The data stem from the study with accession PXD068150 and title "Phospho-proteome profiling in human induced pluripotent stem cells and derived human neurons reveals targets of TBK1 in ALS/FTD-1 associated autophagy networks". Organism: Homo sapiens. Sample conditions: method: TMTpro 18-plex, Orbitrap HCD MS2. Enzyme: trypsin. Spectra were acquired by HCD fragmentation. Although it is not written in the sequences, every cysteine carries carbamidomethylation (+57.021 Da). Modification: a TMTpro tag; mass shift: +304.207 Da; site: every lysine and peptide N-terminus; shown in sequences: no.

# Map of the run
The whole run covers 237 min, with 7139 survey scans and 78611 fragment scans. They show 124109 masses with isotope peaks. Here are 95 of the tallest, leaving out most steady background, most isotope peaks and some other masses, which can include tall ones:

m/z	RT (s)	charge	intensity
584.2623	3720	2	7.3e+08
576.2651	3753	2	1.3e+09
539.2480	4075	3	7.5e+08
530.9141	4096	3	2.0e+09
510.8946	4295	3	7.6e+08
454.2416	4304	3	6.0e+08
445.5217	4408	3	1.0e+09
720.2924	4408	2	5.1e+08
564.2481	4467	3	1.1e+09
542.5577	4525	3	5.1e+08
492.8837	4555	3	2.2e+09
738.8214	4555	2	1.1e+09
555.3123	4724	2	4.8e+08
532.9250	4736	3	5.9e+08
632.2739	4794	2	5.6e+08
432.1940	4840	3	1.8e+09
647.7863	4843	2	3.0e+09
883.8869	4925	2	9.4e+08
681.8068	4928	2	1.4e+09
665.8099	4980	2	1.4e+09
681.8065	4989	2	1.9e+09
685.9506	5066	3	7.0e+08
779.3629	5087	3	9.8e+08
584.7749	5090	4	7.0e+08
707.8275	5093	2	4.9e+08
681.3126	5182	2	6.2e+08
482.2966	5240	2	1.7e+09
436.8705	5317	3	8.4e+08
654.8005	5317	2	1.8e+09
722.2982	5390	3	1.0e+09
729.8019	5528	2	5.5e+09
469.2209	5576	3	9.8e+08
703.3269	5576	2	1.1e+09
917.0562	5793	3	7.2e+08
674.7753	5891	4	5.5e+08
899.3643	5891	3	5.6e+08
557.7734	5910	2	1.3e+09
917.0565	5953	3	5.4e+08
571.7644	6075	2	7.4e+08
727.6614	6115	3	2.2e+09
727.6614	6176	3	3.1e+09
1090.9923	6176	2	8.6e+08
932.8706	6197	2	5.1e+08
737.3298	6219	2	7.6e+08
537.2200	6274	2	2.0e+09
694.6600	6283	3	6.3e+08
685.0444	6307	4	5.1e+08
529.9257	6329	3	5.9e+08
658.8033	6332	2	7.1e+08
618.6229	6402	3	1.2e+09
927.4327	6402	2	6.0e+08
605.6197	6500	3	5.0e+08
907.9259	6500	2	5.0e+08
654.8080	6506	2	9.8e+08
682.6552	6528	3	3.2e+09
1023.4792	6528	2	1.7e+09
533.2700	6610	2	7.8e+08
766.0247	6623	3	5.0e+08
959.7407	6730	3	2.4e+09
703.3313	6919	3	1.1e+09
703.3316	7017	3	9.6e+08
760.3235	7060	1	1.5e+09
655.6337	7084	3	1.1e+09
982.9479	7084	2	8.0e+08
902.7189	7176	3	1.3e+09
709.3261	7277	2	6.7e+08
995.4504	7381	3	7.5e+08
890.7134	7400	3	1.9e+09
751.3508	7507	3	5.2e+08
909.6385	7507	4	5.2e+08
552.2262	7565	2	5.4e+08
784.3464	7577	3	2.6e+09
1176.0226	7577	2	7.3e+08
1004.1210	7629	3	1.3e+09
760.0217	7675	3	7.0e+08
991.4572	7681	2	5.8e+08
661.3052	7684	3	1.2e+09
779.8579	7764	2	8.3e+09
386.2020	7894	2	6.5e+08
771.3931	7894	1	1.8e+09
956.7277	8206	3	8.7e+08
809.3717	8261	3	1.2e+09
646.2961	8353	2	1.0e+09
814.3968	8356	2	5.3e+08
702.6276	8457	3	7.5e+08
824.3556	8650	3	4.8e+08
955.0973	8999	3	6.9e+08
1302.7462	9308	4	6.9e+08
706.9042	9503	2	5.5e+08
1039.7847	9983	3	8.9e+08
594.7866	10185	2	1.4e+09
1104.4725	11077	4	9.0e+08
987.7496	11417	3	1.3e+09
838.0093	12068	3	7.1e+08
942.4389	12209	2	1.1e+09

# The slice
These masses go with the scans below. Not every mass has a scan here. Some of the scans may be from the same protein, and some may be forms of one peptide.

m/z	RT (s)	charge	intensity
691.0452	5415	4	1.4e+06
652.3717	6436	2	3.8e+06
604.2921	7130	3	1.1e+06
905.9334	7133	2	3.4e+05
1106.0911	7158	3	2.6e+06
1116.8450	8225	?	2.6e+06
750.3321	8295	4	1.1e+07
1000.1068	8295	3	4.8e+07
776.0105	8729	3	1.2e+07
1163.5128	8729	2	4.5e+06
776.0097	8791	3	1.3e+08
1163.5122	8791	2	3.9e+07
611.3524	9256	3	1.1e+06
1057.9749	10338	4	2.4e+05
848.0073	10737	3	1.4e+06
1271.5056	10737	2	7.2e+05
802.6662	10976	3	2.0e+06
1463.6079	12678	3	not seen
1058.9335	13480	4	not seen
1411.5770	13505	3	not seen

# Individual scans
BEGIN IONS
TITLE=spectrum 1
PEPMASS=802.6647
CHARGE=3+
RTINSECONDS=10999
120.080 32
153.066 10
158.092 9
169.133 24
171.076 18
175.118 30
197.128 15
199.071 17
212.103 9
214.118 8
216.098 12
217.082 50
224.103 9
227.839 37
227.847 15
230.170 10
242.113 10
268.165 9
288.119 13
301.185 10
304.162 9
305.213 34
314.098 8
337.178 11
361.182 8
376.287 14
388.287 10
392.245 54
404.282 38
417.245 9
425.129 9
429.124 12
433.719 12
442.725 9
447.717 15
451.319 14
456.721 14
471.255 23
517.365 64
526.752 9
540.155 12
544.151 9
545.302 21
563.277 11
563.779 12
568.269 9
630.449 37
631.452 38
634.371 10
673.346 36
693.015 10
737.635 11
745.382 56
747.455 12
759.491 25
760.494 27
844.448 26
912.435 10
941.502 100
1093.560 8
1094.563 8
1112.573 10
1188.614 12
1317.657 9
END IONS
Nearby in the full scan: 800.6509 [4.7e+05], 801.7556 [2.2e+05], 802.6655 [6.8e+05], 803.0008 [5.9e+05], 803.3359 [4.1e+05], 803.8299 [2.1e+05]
Annotation: 175.118 (y1 +R) | 304.162 (y2 +E) | 417.245 (y3 +I) | 545.302 (y4 +Q) | 745.382 (y6 +AE) | 844.448 (y7 +V) | 941.502 (y8 +P) | 471.255 (y8++) | 392.245 (b1 +S) | 158.092 (y1-NH3) | 673.346 (b4-H3PO4) | 268.165 (PVA internal) | 305.213 (whole tag)
Peptide matches:
1. SPS[Phospho]DSSTAS[Phospho]T[Phospho]PVAEQIER, 0.15
2. SPS[Phospho]DSST[Phospho]AST[Phospho]PVAEQIER, 0.15
3. SPS[Phospho]DSS[Phospho]TAST[Phospho]PVAEQIER, 0.15
4. SPS[Phospho]DS[Phospho]STAST[Phospho]PVAEQIER, 0.10
5. other, 0.45
These differ only in where the modification sits.

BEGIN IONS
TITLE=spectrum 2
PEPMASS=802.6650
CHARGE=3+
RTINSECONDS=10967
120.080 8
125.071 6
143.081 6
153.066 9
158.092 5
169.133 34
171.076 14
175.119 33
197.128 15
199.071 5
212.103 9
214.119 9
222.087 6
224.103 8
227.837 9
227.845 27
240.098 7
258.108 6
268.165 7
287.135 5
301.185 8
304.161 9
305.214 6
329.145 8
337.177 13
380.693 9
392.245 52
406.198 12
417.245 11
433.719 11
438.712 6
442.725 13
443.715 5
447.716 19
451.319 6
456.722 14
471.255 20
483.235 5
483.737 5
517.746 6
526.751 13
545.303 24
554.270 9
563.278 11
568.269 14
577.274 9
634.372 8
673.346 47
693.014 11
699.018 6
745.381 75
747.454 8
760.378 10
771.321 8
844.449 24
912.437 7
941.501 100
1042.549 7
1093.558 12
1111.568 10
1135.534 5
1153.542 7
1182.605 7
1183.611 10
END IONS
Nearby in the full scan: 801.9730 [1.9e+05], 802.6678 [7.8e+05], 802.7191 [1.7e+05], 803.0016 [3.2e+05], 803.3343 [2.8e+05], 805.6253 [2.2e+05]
Annotation: 175.119 (y1 +R) | 304.161 (y2 +E) | 417.245 (y3 +I) | 545.303 (y4 +Q) | 745.381 (y6 +AE) | 844.449 (y7 +V) | 941.501 (y8 +P) | 471.255 (y8++) | 1042.549 (y9 +T) | 392.245 (b1 +S) | 771.321 (b4 +PS[Phospho]D) | 158.092 (y1-NH3) | 287.135 (y2-NH3) | 1111.568 (y10-H3PO4) | 1182.605 (y11-H3PO4) | 673.346 (b4-H3PO4) | 760.378 (b5-H3PO4) | 169.133 (PV-CO internal) | 197.128 (PV internal) | 240.098 (EQ-H2O internal) | 258.108 (EQ internal) | 268.165 (PVA internal) | 329.145 (AEQ internal) | 305.214 (whole tag) | 1183.611 (y11-H3PO4 M+1)
Peptide matches:
1. SPS[Phospho]DSS[Phospho]TAS[Phospho]TPVAEQIER, 0.45
2. SPS[Phospho]DSST[Phospho]AS[Phospho]TPVAEQIER, 0.35
3. SPS[Phospho]DSS[Phospho]TAST[Phospho]PVAEQIER, 0.05
4. SPS[Phospho]DSST[Phospho]AST[Phospho]PVAEQIER, 0.05
These differ only in where the modification sits.

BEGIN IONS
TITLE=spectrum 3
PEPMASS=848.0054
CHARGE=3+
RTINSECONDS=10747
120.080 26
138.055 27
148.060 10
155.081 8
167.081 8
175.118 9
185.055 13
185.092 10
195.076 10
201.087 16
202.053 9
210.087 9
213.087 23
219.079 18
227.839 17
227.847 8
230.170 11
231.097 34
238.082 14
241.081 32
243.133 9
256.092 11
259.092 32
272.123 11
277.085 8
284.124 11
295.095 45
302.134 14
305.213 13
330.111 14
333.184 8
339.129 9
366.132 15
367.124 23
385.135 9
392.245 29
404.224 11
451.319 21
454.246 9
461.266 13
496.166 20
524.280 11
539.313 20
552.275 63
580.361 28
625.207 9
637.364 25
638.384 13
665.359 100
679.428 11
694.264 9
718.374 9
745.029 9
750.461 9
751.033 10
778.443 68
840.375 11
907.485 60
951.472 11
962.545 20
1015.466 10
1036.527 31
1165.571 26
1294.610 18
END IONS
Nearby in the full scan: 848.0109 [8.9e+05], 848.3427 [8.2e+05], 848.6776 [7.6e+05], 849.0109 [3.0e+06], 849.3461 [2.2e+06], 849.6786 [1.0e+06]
Annotation: 148.060 (y1 +E) | 295.095 (y2 +M[Oxidation]) | 366.132 (y3 +A) | 392.245 (b1 +S) | 552.275 (b2 +C) | 665.359 (b3 +L) | 778.443 (b4 +L) | 907.485 (b5 +E) | 1036.527 (b6 +E) | 1165.571 (b7 +E) | 1294.610 (b8 +E) | 231.097 (y2-CH4SO) | 277.085 (y2-H2O) | 302.134 (y3-CH4SO) | 524.280 (a2) | 637.364 (a3) | 201.087 (EA internal) | 219.079 (AM[Oxidation] internal) | 241.081 (EE-H2O internal) | 243.133 (LE internal) | 259.092 (EE internal) | 272.123 (EAA internal) | 305.213 (whole tag)
Peptide matches:
1. SCLLEEEEES[Phospho]GEEAAEAM[Oxidation]E, 0.99

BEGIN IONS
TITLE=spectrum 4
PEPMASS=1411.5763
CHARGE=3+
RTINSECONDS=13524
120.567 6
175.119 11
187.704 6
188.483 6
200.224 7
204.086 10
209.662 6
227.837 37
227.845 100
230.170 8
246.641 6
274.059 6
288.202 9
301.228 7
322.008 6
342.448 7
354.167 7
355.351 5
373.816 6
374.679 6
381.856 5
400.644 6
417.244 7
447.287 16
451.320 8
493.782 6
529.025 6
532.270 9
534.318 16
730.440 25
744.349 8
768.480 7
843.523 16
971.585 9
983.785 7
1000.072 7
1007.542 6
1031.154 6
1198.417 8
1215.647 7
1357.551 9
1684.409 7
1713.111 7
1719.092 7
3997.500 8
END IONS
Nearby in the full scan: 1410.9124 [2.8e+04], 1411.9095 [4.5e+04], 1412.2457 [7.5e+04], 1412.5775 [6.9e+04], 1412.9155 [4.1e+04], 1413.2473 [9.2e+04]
Annotation: 175.119 (y1 +R) | 288.202 (y2 +L) | 417.244 (y3 +E) | 532.270 (y4 +D) | 447.287 (b2 +AA) | 534.318 (b3 +S) | 730.440 (b5 +PV) | 843.523 (b6 +L) | 971.585 (b7 +Q) | 1215.647 (b9 +ED) | 744.349 (y6-H3PO4) | 1198.417 (y10-H3PO4)
Peptide matches:
1. AASPVLQEDIDIEGVQS[Phospho]EGQDNGAEDS[Phospho]GDT[Phospho]EDELR, 0.55
2. other, 0.45

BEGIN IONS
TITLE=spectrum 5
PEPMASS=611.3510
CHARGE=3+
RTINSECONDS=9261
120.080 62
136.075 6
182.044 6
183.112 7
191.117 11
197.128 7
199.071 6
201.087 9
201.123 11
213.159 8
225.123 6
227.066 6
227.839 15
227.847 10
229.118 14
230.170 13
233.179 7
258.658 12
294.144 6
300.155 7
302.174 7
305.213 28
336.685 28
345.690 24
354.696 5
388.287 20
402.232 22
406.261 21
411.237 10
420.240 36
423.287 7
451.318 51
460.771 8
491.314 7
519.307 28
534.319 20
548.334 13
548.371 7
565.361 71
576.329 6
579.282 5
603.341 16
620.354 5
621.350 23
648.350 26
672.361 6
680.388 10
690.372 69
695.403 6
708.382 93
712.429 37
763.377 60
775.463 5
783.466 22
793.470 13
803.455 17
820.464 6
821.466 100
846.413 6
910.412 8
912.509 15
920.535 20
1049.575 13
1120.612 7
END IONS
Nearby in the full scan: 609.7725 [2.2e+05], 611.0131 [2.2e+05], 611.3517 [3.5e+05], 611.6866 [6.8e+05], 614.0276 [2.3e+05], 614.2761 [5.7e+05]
Annotation: 451.318 (y1 +K) | 565.361 (y2 +N) | 712.429 (y3 +F) | 783.466 (y4 +A) | 912.509 (y5 +E) | 406.261 (b1 +T) | 534.319 (b2 +Q) | 621.350 (b3 +S) | 708.382 (b4 +S) | 821.466 (b5 +L) | 920.535 (b6 +V) | 1049.575 (b7 +E) | 1120.612 (b8 +A) | 548.334 (y2-NH3) | 695.403 (y3-NH3) | 603.341 (b3-H2O) | 690.372 (b4-H2O) | 803.455 (b5-H2O) | 680.388 (a4) | 793.470 (a5) | 183.112 (SL-H2O internal) | 201.087 (EA internal) | 201.123 (SL internal) | 213.159 (LV internal) | 229.118 (VE internal) | 300.155 (VEA internal) | 120.080 (F immonium) | 305.213 (whole tag)
Peptide matches:
1. TQSSLVEAFNK, 0.99

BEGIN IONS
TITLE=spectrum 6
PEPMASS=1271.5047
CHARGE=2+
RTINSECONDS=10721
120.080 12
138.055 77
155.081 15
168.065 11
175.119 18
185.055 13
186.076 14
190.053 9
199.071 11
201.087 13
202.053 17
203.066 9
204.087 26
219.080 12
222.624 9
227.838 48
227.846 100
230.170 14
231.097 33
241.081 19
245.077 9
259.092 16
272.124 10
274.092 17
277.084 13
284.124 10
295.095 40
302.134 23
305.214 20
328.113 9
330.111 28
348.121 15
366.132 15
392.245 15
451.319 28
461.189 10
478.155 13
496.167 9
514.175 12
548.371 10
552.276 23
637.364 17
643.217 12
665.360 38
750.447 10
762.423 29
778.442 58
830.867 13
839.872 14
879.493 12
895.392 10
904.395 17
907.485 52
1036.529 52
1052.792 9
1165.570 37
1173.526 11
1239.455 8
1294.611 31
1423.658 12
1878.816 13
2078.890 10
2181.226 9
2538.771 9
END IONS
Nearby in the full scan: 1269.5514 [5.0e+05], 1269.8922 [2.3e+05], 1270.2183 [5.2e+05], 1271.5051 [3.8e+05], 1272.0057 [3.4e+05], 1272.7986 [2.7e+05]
The same neutral mass as scan 3, at another charge and at about the same time. Recurring here: that scan's b3, b4, b5, b6, b7, b8, y2 and y3.
Annotation: 295.095 (y2 +M[Oxidation]E) | 366.132 (y3 +A) | 392.245 (b1 +S) | 552.276 (b2 +C) | 665.360 (b3 +L) | 778.442 (b4 +L) | 907.485 (b5 +E) | 1036.529 (b6 +E) | 1165.570 (b7 +E) | 1294.611 (b8 +E) | 1423.658 (b9 +E) | 231.097 (y2-CH4SO) | 277.084 (y2-H2O) | 302.134 (y3-CH4SO) | 348.121 (y3-H2O) | 1878.816 (b14-H3PO4) | 2078.890 (b16-H3PO4) | 637.364 (a3) | 750.447 (a4) | 879.493 (a5) | 272.124 (EAA internal) | 305.214 (whole tag)
Peptide matches:
1. SCLLEEEEES[Phospho]GEEAAEAM[Oxidation]E, 0.99

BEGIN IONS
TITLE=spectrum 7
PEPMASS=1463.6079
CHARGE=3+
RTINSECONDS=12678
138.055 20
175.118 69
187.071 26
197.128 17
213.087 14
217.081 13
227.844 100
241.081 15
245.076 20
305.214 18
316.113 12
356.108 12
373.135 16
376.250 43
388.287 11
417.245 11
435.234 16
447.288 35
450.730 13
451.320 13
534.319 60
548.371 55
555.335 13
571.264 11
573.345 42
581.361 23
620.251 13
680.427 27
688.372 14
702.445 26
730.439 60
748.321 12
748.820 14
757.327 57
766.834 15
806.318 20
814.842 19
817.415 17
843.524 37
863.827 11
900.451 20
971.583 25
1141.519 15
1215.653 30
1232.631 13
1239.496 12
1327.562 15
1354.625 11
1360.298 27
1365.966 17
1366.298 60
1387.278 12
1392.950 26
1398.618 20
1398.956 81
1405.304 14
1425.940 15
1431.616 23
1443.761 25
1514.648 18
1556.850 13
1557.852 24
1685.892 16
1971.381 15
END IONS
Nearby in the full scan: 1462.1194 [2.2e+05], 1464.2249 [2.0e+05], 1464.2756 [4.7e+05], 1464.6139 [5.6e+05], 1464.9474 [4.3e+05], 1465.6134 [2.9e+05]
Annotation: 175.118 (y1 +R) | 573.345 (y4 +ELR) | 688.372 (y5 +D) | 817.415 (y6 +E) | 376.250 (b1 +A) | 447.288 (b2 +A) | 534.319 (b3 +S) | 730.439 (b5 +PV) | 843.524 (b6 +L) | 971.583 (b7 +Q) | 1215.653 (b9 +ED) | 1443.761 (b11 +ID) | 1556.850 (b12 +I) | 1685.892 (b13 +E) | 555.335 (y4-H2O) | 900.451 (y7-H3PO4) | 450.730 (y7-H3PO4++) | 1239.496 (y10-H3PO4) | 620.251 (y10-H3PO4++) | 806.318 (y14-H3PO4++) | 702.445 (a5) | 316.113 (AED internal) | 373.135 (QED internal) | 305.214 (whole tag) | 1557.852 (b12 M+1)
Peptide matches:
1. AASPVLQEDIDIEGVQS[Phospho]EGQDNGAEDS[Phospho]GDT[Phospho]EDELRR, 0.75
2. other, 0.25

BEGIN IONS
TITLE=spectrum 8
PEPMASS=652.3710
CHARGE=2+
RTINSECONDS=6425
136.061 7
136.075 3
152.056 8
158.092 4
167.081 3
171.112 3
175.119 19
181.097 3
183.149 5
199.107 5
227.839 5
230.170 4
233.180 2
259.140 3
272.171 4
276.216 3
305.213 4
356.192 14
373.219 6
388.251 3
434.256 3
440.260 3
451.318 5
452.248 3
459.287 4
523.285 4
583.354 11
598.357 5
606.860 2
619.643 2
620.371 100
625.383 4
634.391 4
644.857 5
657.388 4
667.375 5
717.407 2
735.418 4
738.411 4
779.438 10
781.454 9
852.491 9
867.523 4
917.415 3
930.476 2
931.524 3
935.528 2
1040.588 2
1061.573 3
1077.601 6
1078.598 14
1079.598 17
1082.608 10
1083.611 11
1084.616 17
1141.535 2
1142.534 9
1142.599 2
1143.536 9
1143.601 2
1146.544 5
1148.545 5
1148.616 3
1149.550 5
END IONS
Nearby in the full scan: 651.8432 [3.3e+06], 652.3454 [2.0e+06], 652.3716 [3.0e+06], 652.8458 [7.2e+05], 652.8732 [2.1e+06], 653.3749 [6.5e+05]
Annotation: 175.119 (y1 +R) | 373.219 (y3 +PT) | 583.354 (y5 +PI) | 781.454 (y7 +PT) | 852.491 (y8 +A) | 452.248 (b1 +M[Oxidation]) | 523.285 (b2 +A) | 931.524 (b6) | 158.092 (y1-NH3) | 259.140 (y2-NH3) | 356.192 (y3-NH3) | 667.375 (y6-NH3) | 459.287 (b2-CH4SO) | 657.388 (b4-CH4SO) | 867.523 (b6-CH4SO) | 620.371 (precursor-CH4SO++) | 305.213 (whole tag)
Peptide matches:
1. M[Oxidation]APTPIPTR, 0.99

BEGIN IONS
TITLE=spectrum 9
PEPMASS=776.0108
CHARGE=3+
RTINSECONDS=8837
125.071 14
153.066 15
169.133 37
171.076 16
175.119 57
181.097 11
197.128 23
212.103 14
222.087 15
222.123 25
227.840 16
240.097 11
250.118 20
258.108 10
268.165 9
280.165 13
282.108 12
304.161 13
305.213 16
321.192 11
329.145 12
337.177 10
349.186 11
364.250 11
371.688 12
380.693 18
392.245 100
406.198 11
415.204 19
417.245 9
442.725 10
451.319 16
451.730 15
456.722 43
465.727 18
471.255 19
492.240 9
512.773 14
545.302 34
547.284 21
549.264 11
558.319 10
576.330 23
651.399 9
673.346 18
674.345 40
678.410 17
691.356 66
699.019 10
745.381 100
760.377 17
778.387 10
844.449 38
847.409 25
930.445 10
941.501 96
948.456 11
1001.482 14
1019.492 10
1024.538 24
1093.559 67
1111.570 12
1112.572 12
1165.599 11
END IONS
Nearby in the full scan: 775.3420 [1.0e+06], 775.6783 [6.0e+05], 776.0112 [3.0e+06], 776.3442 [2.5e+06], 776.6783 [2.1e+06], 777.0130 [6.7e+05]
Annotation: 175.119 (y1 +R) | 304.161 (y2 +E) | 417.245 (y3 +I) | 545.302 (y4 +Q) | 674.345 (y5 +E) | 745.381 (y6 +A) | 844.449 (y7 +V) | 941.501 (y8 +P) | 471.255 (y8++) | 392.245 (b1 +S) | 576.330 (b3 +PS) | 691.356 (b4 +D) | 778.387 (b5 +S) | 1024.538 (y9-H3PO4) | 512.773 (y9-H3PO4++) | 1111.570 (y10-H3PO4) | 558.319 (b3-H2O) | 673.346 (b4-H2O) | 760.377 (b5-H2O) | 847.409 (b6-H3PO4) | 948.456 (b7-H3PO4) | 1019.492 (b8-H3PO4) | 364.250 (a1) | 169.133 (PV-CO internal) | 197.128 (PV internal) | 240.097 (EQ-H2O internal) | 258.108 (EQ internal) | 268.165 (PVA internal) | 329.145 (AEQ internal) | 305.213 (whole tag) | 1112.572 (y10-H3PO4 M+1)
Peptide matches:
1. SPSDSS[Phospho]TAST[Phospho]PVAEQIER, 0.55
2. SPSDSST[Phospho]AST[Phospho]PVAEQIER, 0.25
3. SPSDS[Phospho]STAST[Phospho]PVAEQIER, 0.15
These differ only in where the modification sits.

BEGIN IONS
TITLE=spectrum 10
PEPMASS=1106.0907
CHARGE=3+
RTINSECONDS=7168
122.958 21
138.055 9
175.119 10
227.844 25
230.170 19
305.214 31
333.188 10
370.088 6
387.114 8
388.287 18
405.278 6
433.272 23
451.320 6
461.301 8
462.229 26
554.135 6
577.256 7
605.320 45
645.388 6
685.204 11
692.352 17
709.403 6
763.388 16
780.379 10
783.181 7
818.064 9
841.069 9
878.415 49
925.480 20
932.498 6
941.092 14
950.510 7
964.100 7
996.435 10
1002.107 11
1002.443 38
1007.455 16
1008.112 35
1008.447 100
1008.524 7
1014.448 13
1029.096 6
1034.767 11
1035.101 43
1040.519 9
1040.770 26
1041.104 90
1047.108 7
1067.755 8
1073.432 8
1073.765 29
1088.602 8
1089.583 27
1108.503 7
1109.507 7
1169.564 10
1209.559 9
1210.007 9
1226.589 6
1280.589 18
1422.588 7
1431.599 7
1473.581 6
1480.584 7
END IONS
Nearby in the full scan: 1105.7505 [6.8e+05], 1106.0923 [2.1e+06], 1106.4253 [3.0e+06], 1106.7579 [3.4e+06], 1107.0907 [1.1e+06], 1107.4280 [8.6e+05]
Annotation: 433.272 (b1 +Q) | 605.320 (b3 +GD) | 692.352 (b4 +S) | 763.388 (b5 +A) | 878.415 (b6 +D) | 1007.455 (b7 +E) | 1108.503 (b8 +T) | 1209.559 (b9 +T) | 1280.589 (b10 +A) | 925.480 (b12++ +HK) | 1040.519 (b14++ +TE) | 1169.564 (b16++ +EE) | 1226.589 (b17++ +N) | 405.278 (a1) | 1073.432 (precursor-H3PO4+++) | 305.214 (whole tag) | 1073.765 (precursor-H3PO4+++ M+1) | 1109.507 (b8 M+1)
Peptide matches:
1. QGDSADETTAHKTEEENS[Phospho]DS[Phospho]DS[Phospho]D, 0.90

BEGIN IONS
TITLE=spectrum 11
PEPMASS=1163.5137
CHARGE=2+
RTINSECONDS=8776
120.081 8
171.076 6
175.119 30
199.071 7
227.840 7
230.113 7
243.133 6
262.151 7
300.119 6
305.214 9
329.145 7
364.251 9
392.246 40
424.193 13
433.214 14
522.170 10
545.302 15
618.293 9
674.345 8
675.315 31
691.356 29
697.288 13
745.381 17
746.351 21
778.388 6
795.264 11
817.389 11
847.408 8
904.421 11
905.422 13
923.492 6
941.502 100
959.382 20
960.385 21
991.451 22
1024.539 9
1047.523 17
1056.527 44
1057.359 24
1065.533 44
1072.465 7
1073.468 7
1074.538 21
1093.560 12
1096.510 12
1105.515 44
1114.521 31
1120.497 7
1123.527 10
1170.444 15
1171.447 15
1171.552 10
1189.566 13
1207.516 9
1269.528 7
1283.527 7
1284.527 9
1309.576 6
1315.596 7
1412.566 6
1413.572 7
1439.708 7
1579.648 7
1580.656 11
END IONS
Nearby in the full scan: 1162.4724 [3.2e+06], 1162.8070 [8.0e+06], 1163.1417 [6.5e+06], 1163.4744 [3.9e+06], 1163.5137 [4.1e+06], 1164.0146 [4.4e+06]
Annotation: 175.119 (y1 +R) | 545.302 (y4 +QIE) | 674.345 (y5 +E) | 745.381 (y6 +A) | 941.502 (y8 +PV) | 392.246 (b1 +S) | 691.356 (b4 +PSD) | 778.388 (b5 +S) | 923.492 (y8-H2O) | 1024.539 (y9-H3PO4) | 959.382 (y17-NH3++) | 847.408 (b6-H3PO4) | 364.251 (a1) | 1114.521 (precursor-H3PO4++) | 300.119 (PSD internal) | 329.145 (AEQ internal) | 305.214 (whole tag)
Peptide matches:
1. SPSDSS[Phospho]TAST[Phospho]PVAEQIER, 0.40
2. SPSDSSTAS[Phospho]T[Phospho]PVAEQIER, 0.30
3. SPSDSST[Phospho]AST[Phospho]PVAEQIER, 0.20
These differ only in where the modification sits.

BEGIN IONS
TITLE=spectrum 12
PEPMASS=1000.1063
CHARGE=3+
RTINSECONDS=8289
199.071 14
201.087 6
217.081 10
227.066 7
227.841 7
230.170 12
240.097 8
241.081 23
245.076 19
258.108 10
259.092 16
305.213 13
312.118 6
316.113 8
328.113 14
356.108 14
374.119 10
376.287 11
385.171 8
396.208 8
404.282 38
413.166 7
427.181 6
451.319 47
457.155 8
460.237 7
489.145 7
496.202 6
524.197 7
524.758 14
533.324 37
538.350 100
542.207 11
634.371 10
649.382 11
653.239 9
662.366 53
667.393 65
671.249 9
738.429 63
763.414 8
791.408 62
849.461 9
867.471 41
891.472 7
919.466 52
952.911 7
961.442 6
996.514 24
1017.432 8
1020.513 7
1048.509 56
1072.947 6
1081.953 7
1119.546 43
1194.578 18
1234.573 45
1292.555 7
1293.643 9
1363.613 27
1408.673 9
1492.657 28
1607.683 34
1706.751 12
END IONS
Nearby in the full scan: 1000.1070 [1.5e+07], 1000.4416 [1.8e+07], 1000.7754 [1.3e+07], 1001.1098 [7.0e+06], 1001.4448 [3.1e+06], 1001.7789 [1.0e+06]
Annotation: 451.319 (y1 +K) | 538.350 (y2 +S) | 667.393 (y3 +E) | 738.429 (y4 +A) | 867.471 (y5 +E) | 996.514 (y6 +E) | 1292.555 (y8 +S[Phospho]E) | 404.282 (b1 +V) | 533.324 (b2 +E) | 662.366 (b3 +E) | 791.408 (b4 +E) | 919.466 (b5 +Q) | 1048.509 (b6 +E) | 1119.546 (b7 +A) | 1234.573 (b8 +D) | 1363.613 (b9 +E) | 1492.657 (b10 +E) | 1607.683 (b11 +D) | 1706.751 (b12 +V) | 649.382 (y3-H2O) | 849.461 (y5-H2O) | 1194.578 (y8-H3PO4) | 1293.643 (y9-H3PO4) | 1408.673 (y10-H3PO4) | 376.287 (a1) | 634.371 (a3) | 763.414 (a4) | 891.472 (a5) | 1020.513 (a6) | 199.071 (ES-H2O internal) | 201.087 (EA internal) | 217.081 (ES internal) | 227.066 (DE-H2O internal) | 240.097 (EQ-H2O internal) | 241.081 (EE-H2O internal) | 245.076 (DE internal) | 258.108 (EQ internal) | 259.092 (EE internal) | 316.113 (EAD internal) | 356.108 (DEE-H2O internal) | 374.119 (DEE internal) | 489.145 (DEED internal) | 305.213 (whole tag)
Peptide matches:
1. VEEEQEADEEDVS[Phospho]EEEAESK, 0.99

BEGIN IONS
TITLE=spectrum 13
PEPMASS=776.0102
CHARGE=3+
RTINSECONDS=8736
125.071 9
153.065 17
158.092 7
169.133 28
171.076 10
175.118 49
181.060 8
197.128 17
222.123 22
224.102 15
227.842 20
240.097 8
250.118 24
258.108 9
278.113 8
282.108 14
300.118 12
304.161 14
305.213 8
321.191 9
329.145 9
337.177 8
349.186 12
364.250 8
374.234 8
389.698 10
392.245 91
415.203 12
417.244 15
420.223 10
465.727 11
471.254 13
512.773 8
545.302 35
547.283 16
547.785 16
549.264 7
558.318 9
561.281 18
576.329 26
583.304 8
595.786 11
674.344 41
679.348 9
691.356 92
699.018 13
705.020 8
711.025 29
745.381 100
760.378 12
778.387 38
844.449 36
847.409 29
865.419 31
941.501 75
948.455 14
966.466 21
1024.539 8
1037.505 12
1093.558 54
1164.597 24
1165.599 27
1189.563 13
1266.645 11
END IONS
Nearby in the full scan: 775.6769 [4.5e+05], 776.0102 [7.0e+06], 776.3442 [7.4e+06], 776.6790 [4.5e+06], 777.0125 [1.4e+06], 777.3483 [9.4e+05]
Annotation: 175.118 (y1 +R) | 304.161 (y2 +E) | 417.244 (y3 +I) | 545.302 (y4 +Q) | 674.344 (y5 +E) | 745.381 (y6 +A) | 844.449 (y7 +V) | 941.501 (y8 +P) | 471.254 (y8++) | 392.245 (b1 +S) | 576.329 (b3 +PS) | 691.356 (b4 +D) | 778.387 (b5 +S) | 865.419 (b6 +S) | 966.466 (b7 +T) | 1037.505 (b8 +A) | 158.092 (y1-NH3) | 1024.539 (y9-H3PO4) | 512.773 (y9-H3PO4++) | 558.318 (b3-H2O) | 760.378 (b5-H2O) | 847.409 (b6-H2O) | 948.455 (b7-H2O) | 364.250 (a1) | 169.133 (PV-CO internal) | 197.128 (PV internal) | 240.097 (EQ-H2O internal) | 258.108 (EQ internal) | 282.108 (PSD-H2O internal) | 300.118 (PSD internal) | 329.145 (AEQ internal) | 305.213 (whole tag)
Peptide matches:
1. SPSDSSTAS[Phospho]T[Phospho]PVAEQIER, 0.99

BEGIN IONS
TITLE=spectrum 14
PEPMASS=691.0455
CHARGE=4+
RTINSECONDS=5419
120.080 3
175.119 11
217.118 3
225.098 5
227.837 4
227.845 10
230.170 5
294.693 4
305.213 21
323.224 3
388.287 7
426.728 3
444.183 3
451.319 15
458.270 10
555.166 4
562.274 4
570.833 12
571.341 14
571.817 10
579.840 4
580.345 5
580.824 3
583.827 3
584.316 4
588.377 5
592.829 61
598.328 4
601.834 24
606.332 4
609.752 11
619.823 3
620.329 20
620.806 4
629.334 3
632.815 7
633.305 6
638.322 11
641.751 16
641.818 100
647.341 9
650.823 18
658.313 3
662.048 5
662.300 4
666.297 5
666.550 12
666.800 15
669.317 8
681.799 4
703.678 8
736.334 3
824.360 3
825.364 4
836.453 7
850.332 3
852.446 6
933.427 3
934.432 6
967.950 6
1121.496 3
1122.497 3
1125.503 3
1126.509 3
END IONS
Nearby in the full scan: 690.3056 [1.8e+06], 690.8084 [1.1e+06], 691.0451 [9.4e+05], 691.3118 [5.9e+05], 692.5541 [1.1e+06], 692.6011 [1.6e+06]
Annotation: none made
Peptide matches: no peptide assigned

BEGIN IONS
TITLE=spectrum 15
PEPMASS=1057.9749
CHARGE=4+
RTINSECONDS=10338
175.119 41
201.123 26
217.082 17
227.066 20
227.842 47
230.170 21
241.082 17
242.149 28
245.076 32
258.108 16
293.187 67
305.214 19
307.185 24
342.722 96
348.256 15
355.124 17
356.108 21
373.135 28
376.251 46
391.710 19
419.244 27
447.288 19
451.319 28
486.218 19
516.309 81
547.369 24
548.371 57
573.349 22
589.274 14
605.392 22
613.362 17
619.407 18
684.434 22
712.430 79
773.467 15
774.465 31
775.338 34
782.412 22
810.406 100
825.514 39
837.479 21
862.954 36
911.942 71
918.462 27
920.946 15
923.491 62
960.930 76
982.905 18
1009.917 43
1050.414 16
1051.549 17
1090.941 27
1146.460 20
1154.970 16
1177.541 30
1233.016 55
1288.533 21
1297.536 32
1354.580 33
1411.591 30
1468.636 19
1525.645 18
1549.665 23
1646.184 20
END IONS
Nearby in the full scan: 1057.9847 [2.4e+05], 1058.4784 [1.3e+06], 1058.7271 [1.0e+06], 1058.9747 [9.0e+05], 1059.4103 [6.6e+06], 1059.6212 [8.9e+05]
Annotation: 175.119 (y1 +R) | 573.349 (y4 +ELR) | 918.462 (y7 +TED) | 1177.541 (y10 +SGD) | 589.274 (y10++) | 1549.665 (y14) | 775.338 (y14++) | 376.251 (b1 +A) | 447.288 (b2 +A) | 810.406 (b5 +S[Phospho]PV) | 923.491 (b6 +L) | 1051.549 (b7 +Q) | 1288.533 (y24-NH3++) | 516.309 (b3-H3PO4) | 613.362 (b4-H3PO4) | 712.430 (b5-H3PO4) | 825.514 (b6-H3PO4) | 348.256 (a1) | 782.412 (a5) | 258.108 (GAE internal) | 355.124 (QED-H2O internal) | 373.135 (QED internal) | 486.218 (LQED internal) | 305.214 (whole tag)
Peptide matches:
1. AAS[Phospho]PVLQEDIDIEGVQSEGQDNGAEDSGDTEDELRR, 0.90

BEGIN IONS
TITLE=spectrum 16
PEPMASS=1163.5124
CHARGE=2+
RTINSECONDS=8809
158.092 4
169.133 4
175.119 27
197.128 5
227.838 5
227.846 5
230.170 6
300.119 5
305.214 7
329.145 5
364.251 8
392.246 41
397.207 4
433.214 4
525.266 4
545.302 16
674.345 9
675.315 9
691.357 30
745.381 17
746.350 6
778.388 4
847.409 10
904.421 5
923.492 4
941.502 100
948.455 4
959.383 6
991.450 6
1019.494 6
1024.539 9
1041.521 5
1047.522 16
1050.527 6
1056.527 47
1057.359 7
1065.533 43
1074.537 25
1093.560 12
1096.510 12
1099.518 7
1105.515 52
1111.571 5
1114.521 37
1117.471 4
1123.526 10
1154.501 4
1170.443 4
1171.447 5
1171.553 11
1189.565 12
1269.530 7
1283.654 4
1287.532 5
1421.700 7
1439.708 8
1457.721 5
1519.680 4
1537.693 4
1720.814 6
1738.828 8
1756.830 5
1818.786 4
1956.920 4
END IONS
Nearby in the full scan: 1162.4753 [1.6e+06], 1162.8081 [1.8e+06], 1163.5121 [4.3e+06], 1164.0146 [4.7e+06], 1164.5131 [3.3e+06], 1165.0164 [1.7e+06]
Same neutral mass as scan 13, at another charge. A modification may sit on another residue here, which would move the fragments between the two sites. The peaks in common include that scan's b1, b4, b5, y1, y4, y5, y6 and y8.
Annotation: 175.119 (y1 +R) | 545.302 (y4 +QIE) | 674.345 (y5 +E) | 745.381 (y6 +A) | 941.502 (y8 +PV) | 392.246 (b1 +S) | 691.357 (b4 +PSD) | 778.388 (b5 +S) | 1117.471 (b8 +S[Phospho]TA) | 158.092 (y1-NH3) | 923.492 (y8-H2O) | 1024.539 (y9-H3PO4) | 1111.571 (y10-H3PO4) | 1283.654 (y12-H3PO4) | 1537.693 (y14-H3PO4) | 959.383 (y17-NH3++) | 847.409 (b6-H3PO4) | 948.455 (b7-H3PO4) | 1019.494 (b8-H3PO4) | 1287.532 (b10-H3PO4) | 364.251 (a1) | 1114.521 (precursor-H3PO4++) | 1154.501 (precursor-H2O++) | 169.133 (PV-CO internal) | 197.128 (PV internal) | 300.119 (PSD internal) | 329.145 (AEQ internal) | 397.207 (PVAE internal) | 525.266 (PVAEQ internal) | 305.214 (whole tag)
Peptide matches:
1. SPSDSS[Phospho]TAST[Phospho]PVAEQIER, 0.90

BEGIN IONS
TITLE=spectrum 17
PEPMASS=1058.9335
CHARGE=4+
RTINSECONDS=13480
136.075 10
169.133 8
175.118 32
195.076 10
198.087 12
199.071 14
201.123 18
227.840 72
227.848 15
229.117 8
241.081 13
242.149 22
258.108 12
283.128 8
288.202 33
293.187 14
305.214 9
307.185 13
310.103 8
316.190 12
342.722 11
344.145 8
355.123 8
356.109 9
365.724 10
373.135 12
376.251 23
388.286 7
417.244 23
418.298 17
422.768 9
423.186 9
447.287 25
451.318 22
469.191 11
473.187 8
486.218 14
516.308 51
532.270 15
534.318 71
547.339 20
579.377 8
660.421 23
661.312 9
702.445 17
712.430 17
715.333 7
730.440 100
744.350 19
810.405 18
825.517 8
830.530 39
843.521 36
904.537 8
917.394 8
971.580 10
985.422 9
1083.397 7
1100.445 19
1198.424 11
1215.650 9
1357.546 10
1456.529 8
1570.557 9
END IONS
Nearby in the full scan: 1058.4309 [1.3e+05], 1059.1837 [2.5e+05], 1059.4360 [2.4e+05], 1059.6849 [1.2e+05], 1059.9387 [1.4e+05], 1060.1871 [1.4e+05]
Compared with scan 15, this peptide measures about 3.83 Da heavier. The peaks in common include that scan's b1, b2 and y1.
Annotation: 175.118 (y1 +R) | 288.202 (y2 +L) | 417.244 (y3 +E) | 532.270 (y4 +D) | 661.312 (y5 +E) | 376.251 (b1 +A) | 447.287 (b2 +A) | 534.318 (b3 +S) | 730.440 (b5 +PV) | 843.521 (b6 +L) | 971.580 (b7 +Q) | 1215.650 (b9 +ED) | 744.350 (y6-H3PO4) | 1083.397 (y9-H3PO4) | 1198.424 (y10-H3PO4) | 516.308 (b3-H2O) | 712.430 (b5-H2O) | 825.517 (b6-H2O) | 702.445 (a5) | 201.123 (DI-CO internal) | 229.117 (DI internal) | 242.149 (LQ internal) | 258.108 (QE internal) | 344.145 (DID internal) | 355.123 (QED-H2O internal) | 373.135 (QED internal) | 473.187 (EDID internal) | 486.218 (LQED internal) | 305.214 (whole tag)
Peptide matches:
1. AASPVLQEDIDIEGVQS[Phospho]EGQDNGAEDS[Phospho]GDT[Phospho]EDELR, 0.60
2. other, 0.40

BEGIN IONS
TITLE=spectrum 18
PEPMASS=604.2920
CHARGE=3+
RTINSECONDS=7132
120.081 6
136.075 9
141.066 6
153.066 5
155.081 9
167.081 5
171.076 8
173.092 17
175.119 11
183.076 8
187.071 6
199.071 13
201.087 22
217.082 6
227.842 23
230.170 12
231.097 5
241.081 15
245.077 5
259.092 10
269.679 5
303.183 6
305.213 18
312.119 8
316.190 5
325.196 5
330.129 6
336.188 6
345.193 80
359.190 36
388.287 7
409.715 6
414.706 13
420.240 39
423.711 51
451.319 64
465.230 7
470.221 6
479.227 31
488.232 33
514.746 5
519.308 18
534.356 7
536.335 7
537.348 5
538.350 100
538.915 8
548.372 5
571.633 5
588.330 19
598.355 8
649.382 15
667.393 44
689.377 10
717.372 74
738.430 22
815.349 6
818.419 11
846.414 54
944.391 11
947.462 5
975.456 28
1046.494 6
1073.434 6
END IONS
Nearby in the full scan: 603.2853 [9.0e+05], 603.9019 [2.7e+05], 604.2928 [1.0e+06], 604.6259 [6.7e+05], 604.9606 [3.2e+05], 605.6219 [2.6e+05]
Against scan 12, this peptide measures about 1187.44 Da lighter. Shared peaks include scan 12's y1, y2, y3 and y4. Shifted by that mass: scan 12's b11 to 420.240 (b1 here), b12 to 519.308 (b2 here).
Annotation: 451.319 (y1 +K) | 538.350 (y2 +S) | 269.679 (y2++) | 667.393 (y3 +E) | 738.430 (y4 +A) | 420.240 (b1 +D) | 519.308 (b2 +V) | 815.349 (b4 +S[Phospho]E) | 944.391 (b5 +E) | 1073.434 (b6 +E) | 649.382 (y3-H2O) | 325.196 (y3-H2O++) | 588.330 (b3-H3PO4) | 717.372 (b4-H3PO4) | 846.414 (b5-H3PO4) | 975.456 (b6-H3PO4) | 1046.494 (b7-H3PO4) | 571.633 (precursor-H3PO4+++) | 173.092 (EA-CO internal) | 183.076 (EA-H2O internal) | 199.071 (ES-H2O internal) | 201.087 (EA internal) | 217.082 (ES internal) | 231.097 (EE-CO internal) | 241.081 (EE-H2O internal) | 259.092 (EE internal) | 312.119 (EEA-H2O internal) | 330.129 (EEA internal) | 305.213 (whole tag)
Peptide matches:
1. DVS[Phospho]EEEAESK, 0.99

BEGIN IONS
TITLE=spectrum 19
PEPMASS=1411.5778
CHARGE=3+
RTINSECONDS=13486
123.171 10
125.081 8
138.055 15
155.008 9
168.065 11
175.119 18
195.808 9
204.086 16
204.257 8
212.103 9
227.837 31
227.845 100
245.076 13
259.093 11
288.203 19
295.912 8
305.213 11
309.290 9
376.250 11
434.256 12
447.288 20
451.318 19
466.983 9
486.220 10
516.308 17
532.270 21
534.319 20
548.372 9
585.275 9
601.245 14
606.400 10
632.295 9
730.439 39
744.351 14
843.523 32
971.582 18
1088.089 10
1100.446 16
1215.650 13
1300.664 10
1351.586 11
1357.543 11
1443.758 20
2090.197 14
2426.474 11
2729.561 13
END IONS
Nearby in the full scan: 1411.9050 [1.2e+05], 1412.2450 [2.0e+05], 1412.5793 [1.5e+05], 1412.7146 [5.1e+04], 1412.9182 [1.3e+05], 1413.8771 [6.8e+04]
Compared with scan 15, this peptide measures about 3.84 Da heavier. Recurring here: scan 15's b1, b2 and y1.
Annotation: 175.119 (y1 +R) | 288.203 (y2 +L) | 532.270 (y4 +DE) | 376.250 (b1 +A) | 447.288 (b2 +A) | 534.319 (b3 +S) | 730.439 (b5 +PV) | 843.523 (b6 +L) | 971.582 (b7 +Q) | 1215.650 (b9 +ED) | 1443.758 (b11 +ID) | 744.351 (y6-H3PO4) | 516.308 (b3-H2O) | 486.220 (LQED internal) | 305.213 (whole tag)
Peptide matches:
1. AASPVLQEDIDIEGVQS[Phospho]EGQDNGAEDS[Phospho]GDT[Phospho]EDELR, 0.65
2. other, 0.35

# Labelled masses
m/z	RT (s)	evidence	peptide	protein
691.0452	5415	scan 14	unknown	-
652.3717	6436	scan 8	M[Oxidation]APTPIPTR	DBN1
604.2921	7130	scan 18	DVS[Phospho]EEEAESK	TMX1
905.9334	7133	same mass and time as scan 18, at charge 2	DVS[Phospho]EEEAESK	TMX1
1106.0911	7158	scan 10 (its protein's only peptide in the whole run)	QGDSADETTAHKTEEENS[Phospho]DS[Phospho]DS[Phospho]D	CMTM3 (rests on one peptide)
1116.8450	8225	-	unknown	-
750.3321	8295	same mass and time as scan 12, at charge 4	VEEEQEADEEDVS[Phospho]EEEAESK	TMX1
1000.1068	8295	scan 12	VEEEQEADEEDVS[Phospho]EEEAESK	TMX1
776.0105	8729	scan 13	SPSDSSTAS[Phospho]T[Phospho]PVAEQIER	DBN1
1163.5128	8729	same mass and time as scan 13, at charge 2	SPSDSSTAS[Phospho]T[Phospho]PVAEQIER	DBN1
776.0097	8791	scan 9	SPSDSS[Phospho]TAST[Phospho]PVAEQIER (site uncertain)	DBN1
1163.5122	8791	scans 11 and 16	SPSDSS[Phospho]TAST[Phospho]PVAEQIER	DBN1
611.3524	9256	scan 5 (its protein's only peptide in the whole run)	TQSSLVEAFNK	ZNF687 (rests on one peptide)
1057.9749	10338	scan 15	AAS[Phospho]PVLQEDIDIEGVQSEGQDNGAEDSGDTEDELRR	XRCC1
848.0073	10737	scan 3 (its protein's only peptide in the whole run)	SCLLEEEEES[Phospho]GEEAAEAM[Oxidation]E	POP5 (rests on one peptide)
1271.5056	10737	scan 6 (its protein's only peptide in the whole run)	SCLLEEEEES[Phospho]GEEAAEAM[Oxidation]E	POP5 (rests on one peptide)
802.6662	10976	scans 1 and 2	SPS[Phospho]DSS[Phospho]TAS[Phospho]TPVAEQIER (site uncertain)	DBN1
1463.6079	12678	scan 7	AASPVLQEDIDIEGVQS[Phospho]EGQDNGAEDS[Phospho]GDT[Phospho]EDELRR (uncertain)	XRCC1, if the peptide is right
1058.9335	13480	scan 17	AASPVLQEDIDIEGVQS[Phospho]EGQDNGAEDS[Phospho]GDT[Phospho]EDELR (uncertain)	XRCC1, if the peptide is right
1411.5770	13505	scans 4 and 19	AASPVLQEDIDIEGVQS[Phospho]EGQDNGAEDS[Phospho]GDT[Phospho]EDELR (uncertain)	XRCC1, if the peptide is right

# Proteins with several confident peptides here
- Scans 2, 8, 9, 11, 13 and 16: 2 peptides of Drebrin (DBN1, Q16643). These scans cover residues 328-354 of its 649 residues. Scan 1 may belong here too.
- Scans 12 and 18: 2 peptides of Thioredoxin-related transmembrane protein 1 (TMX1, Q9H3N1). These scans cover residues 235-254 of its 280 residues.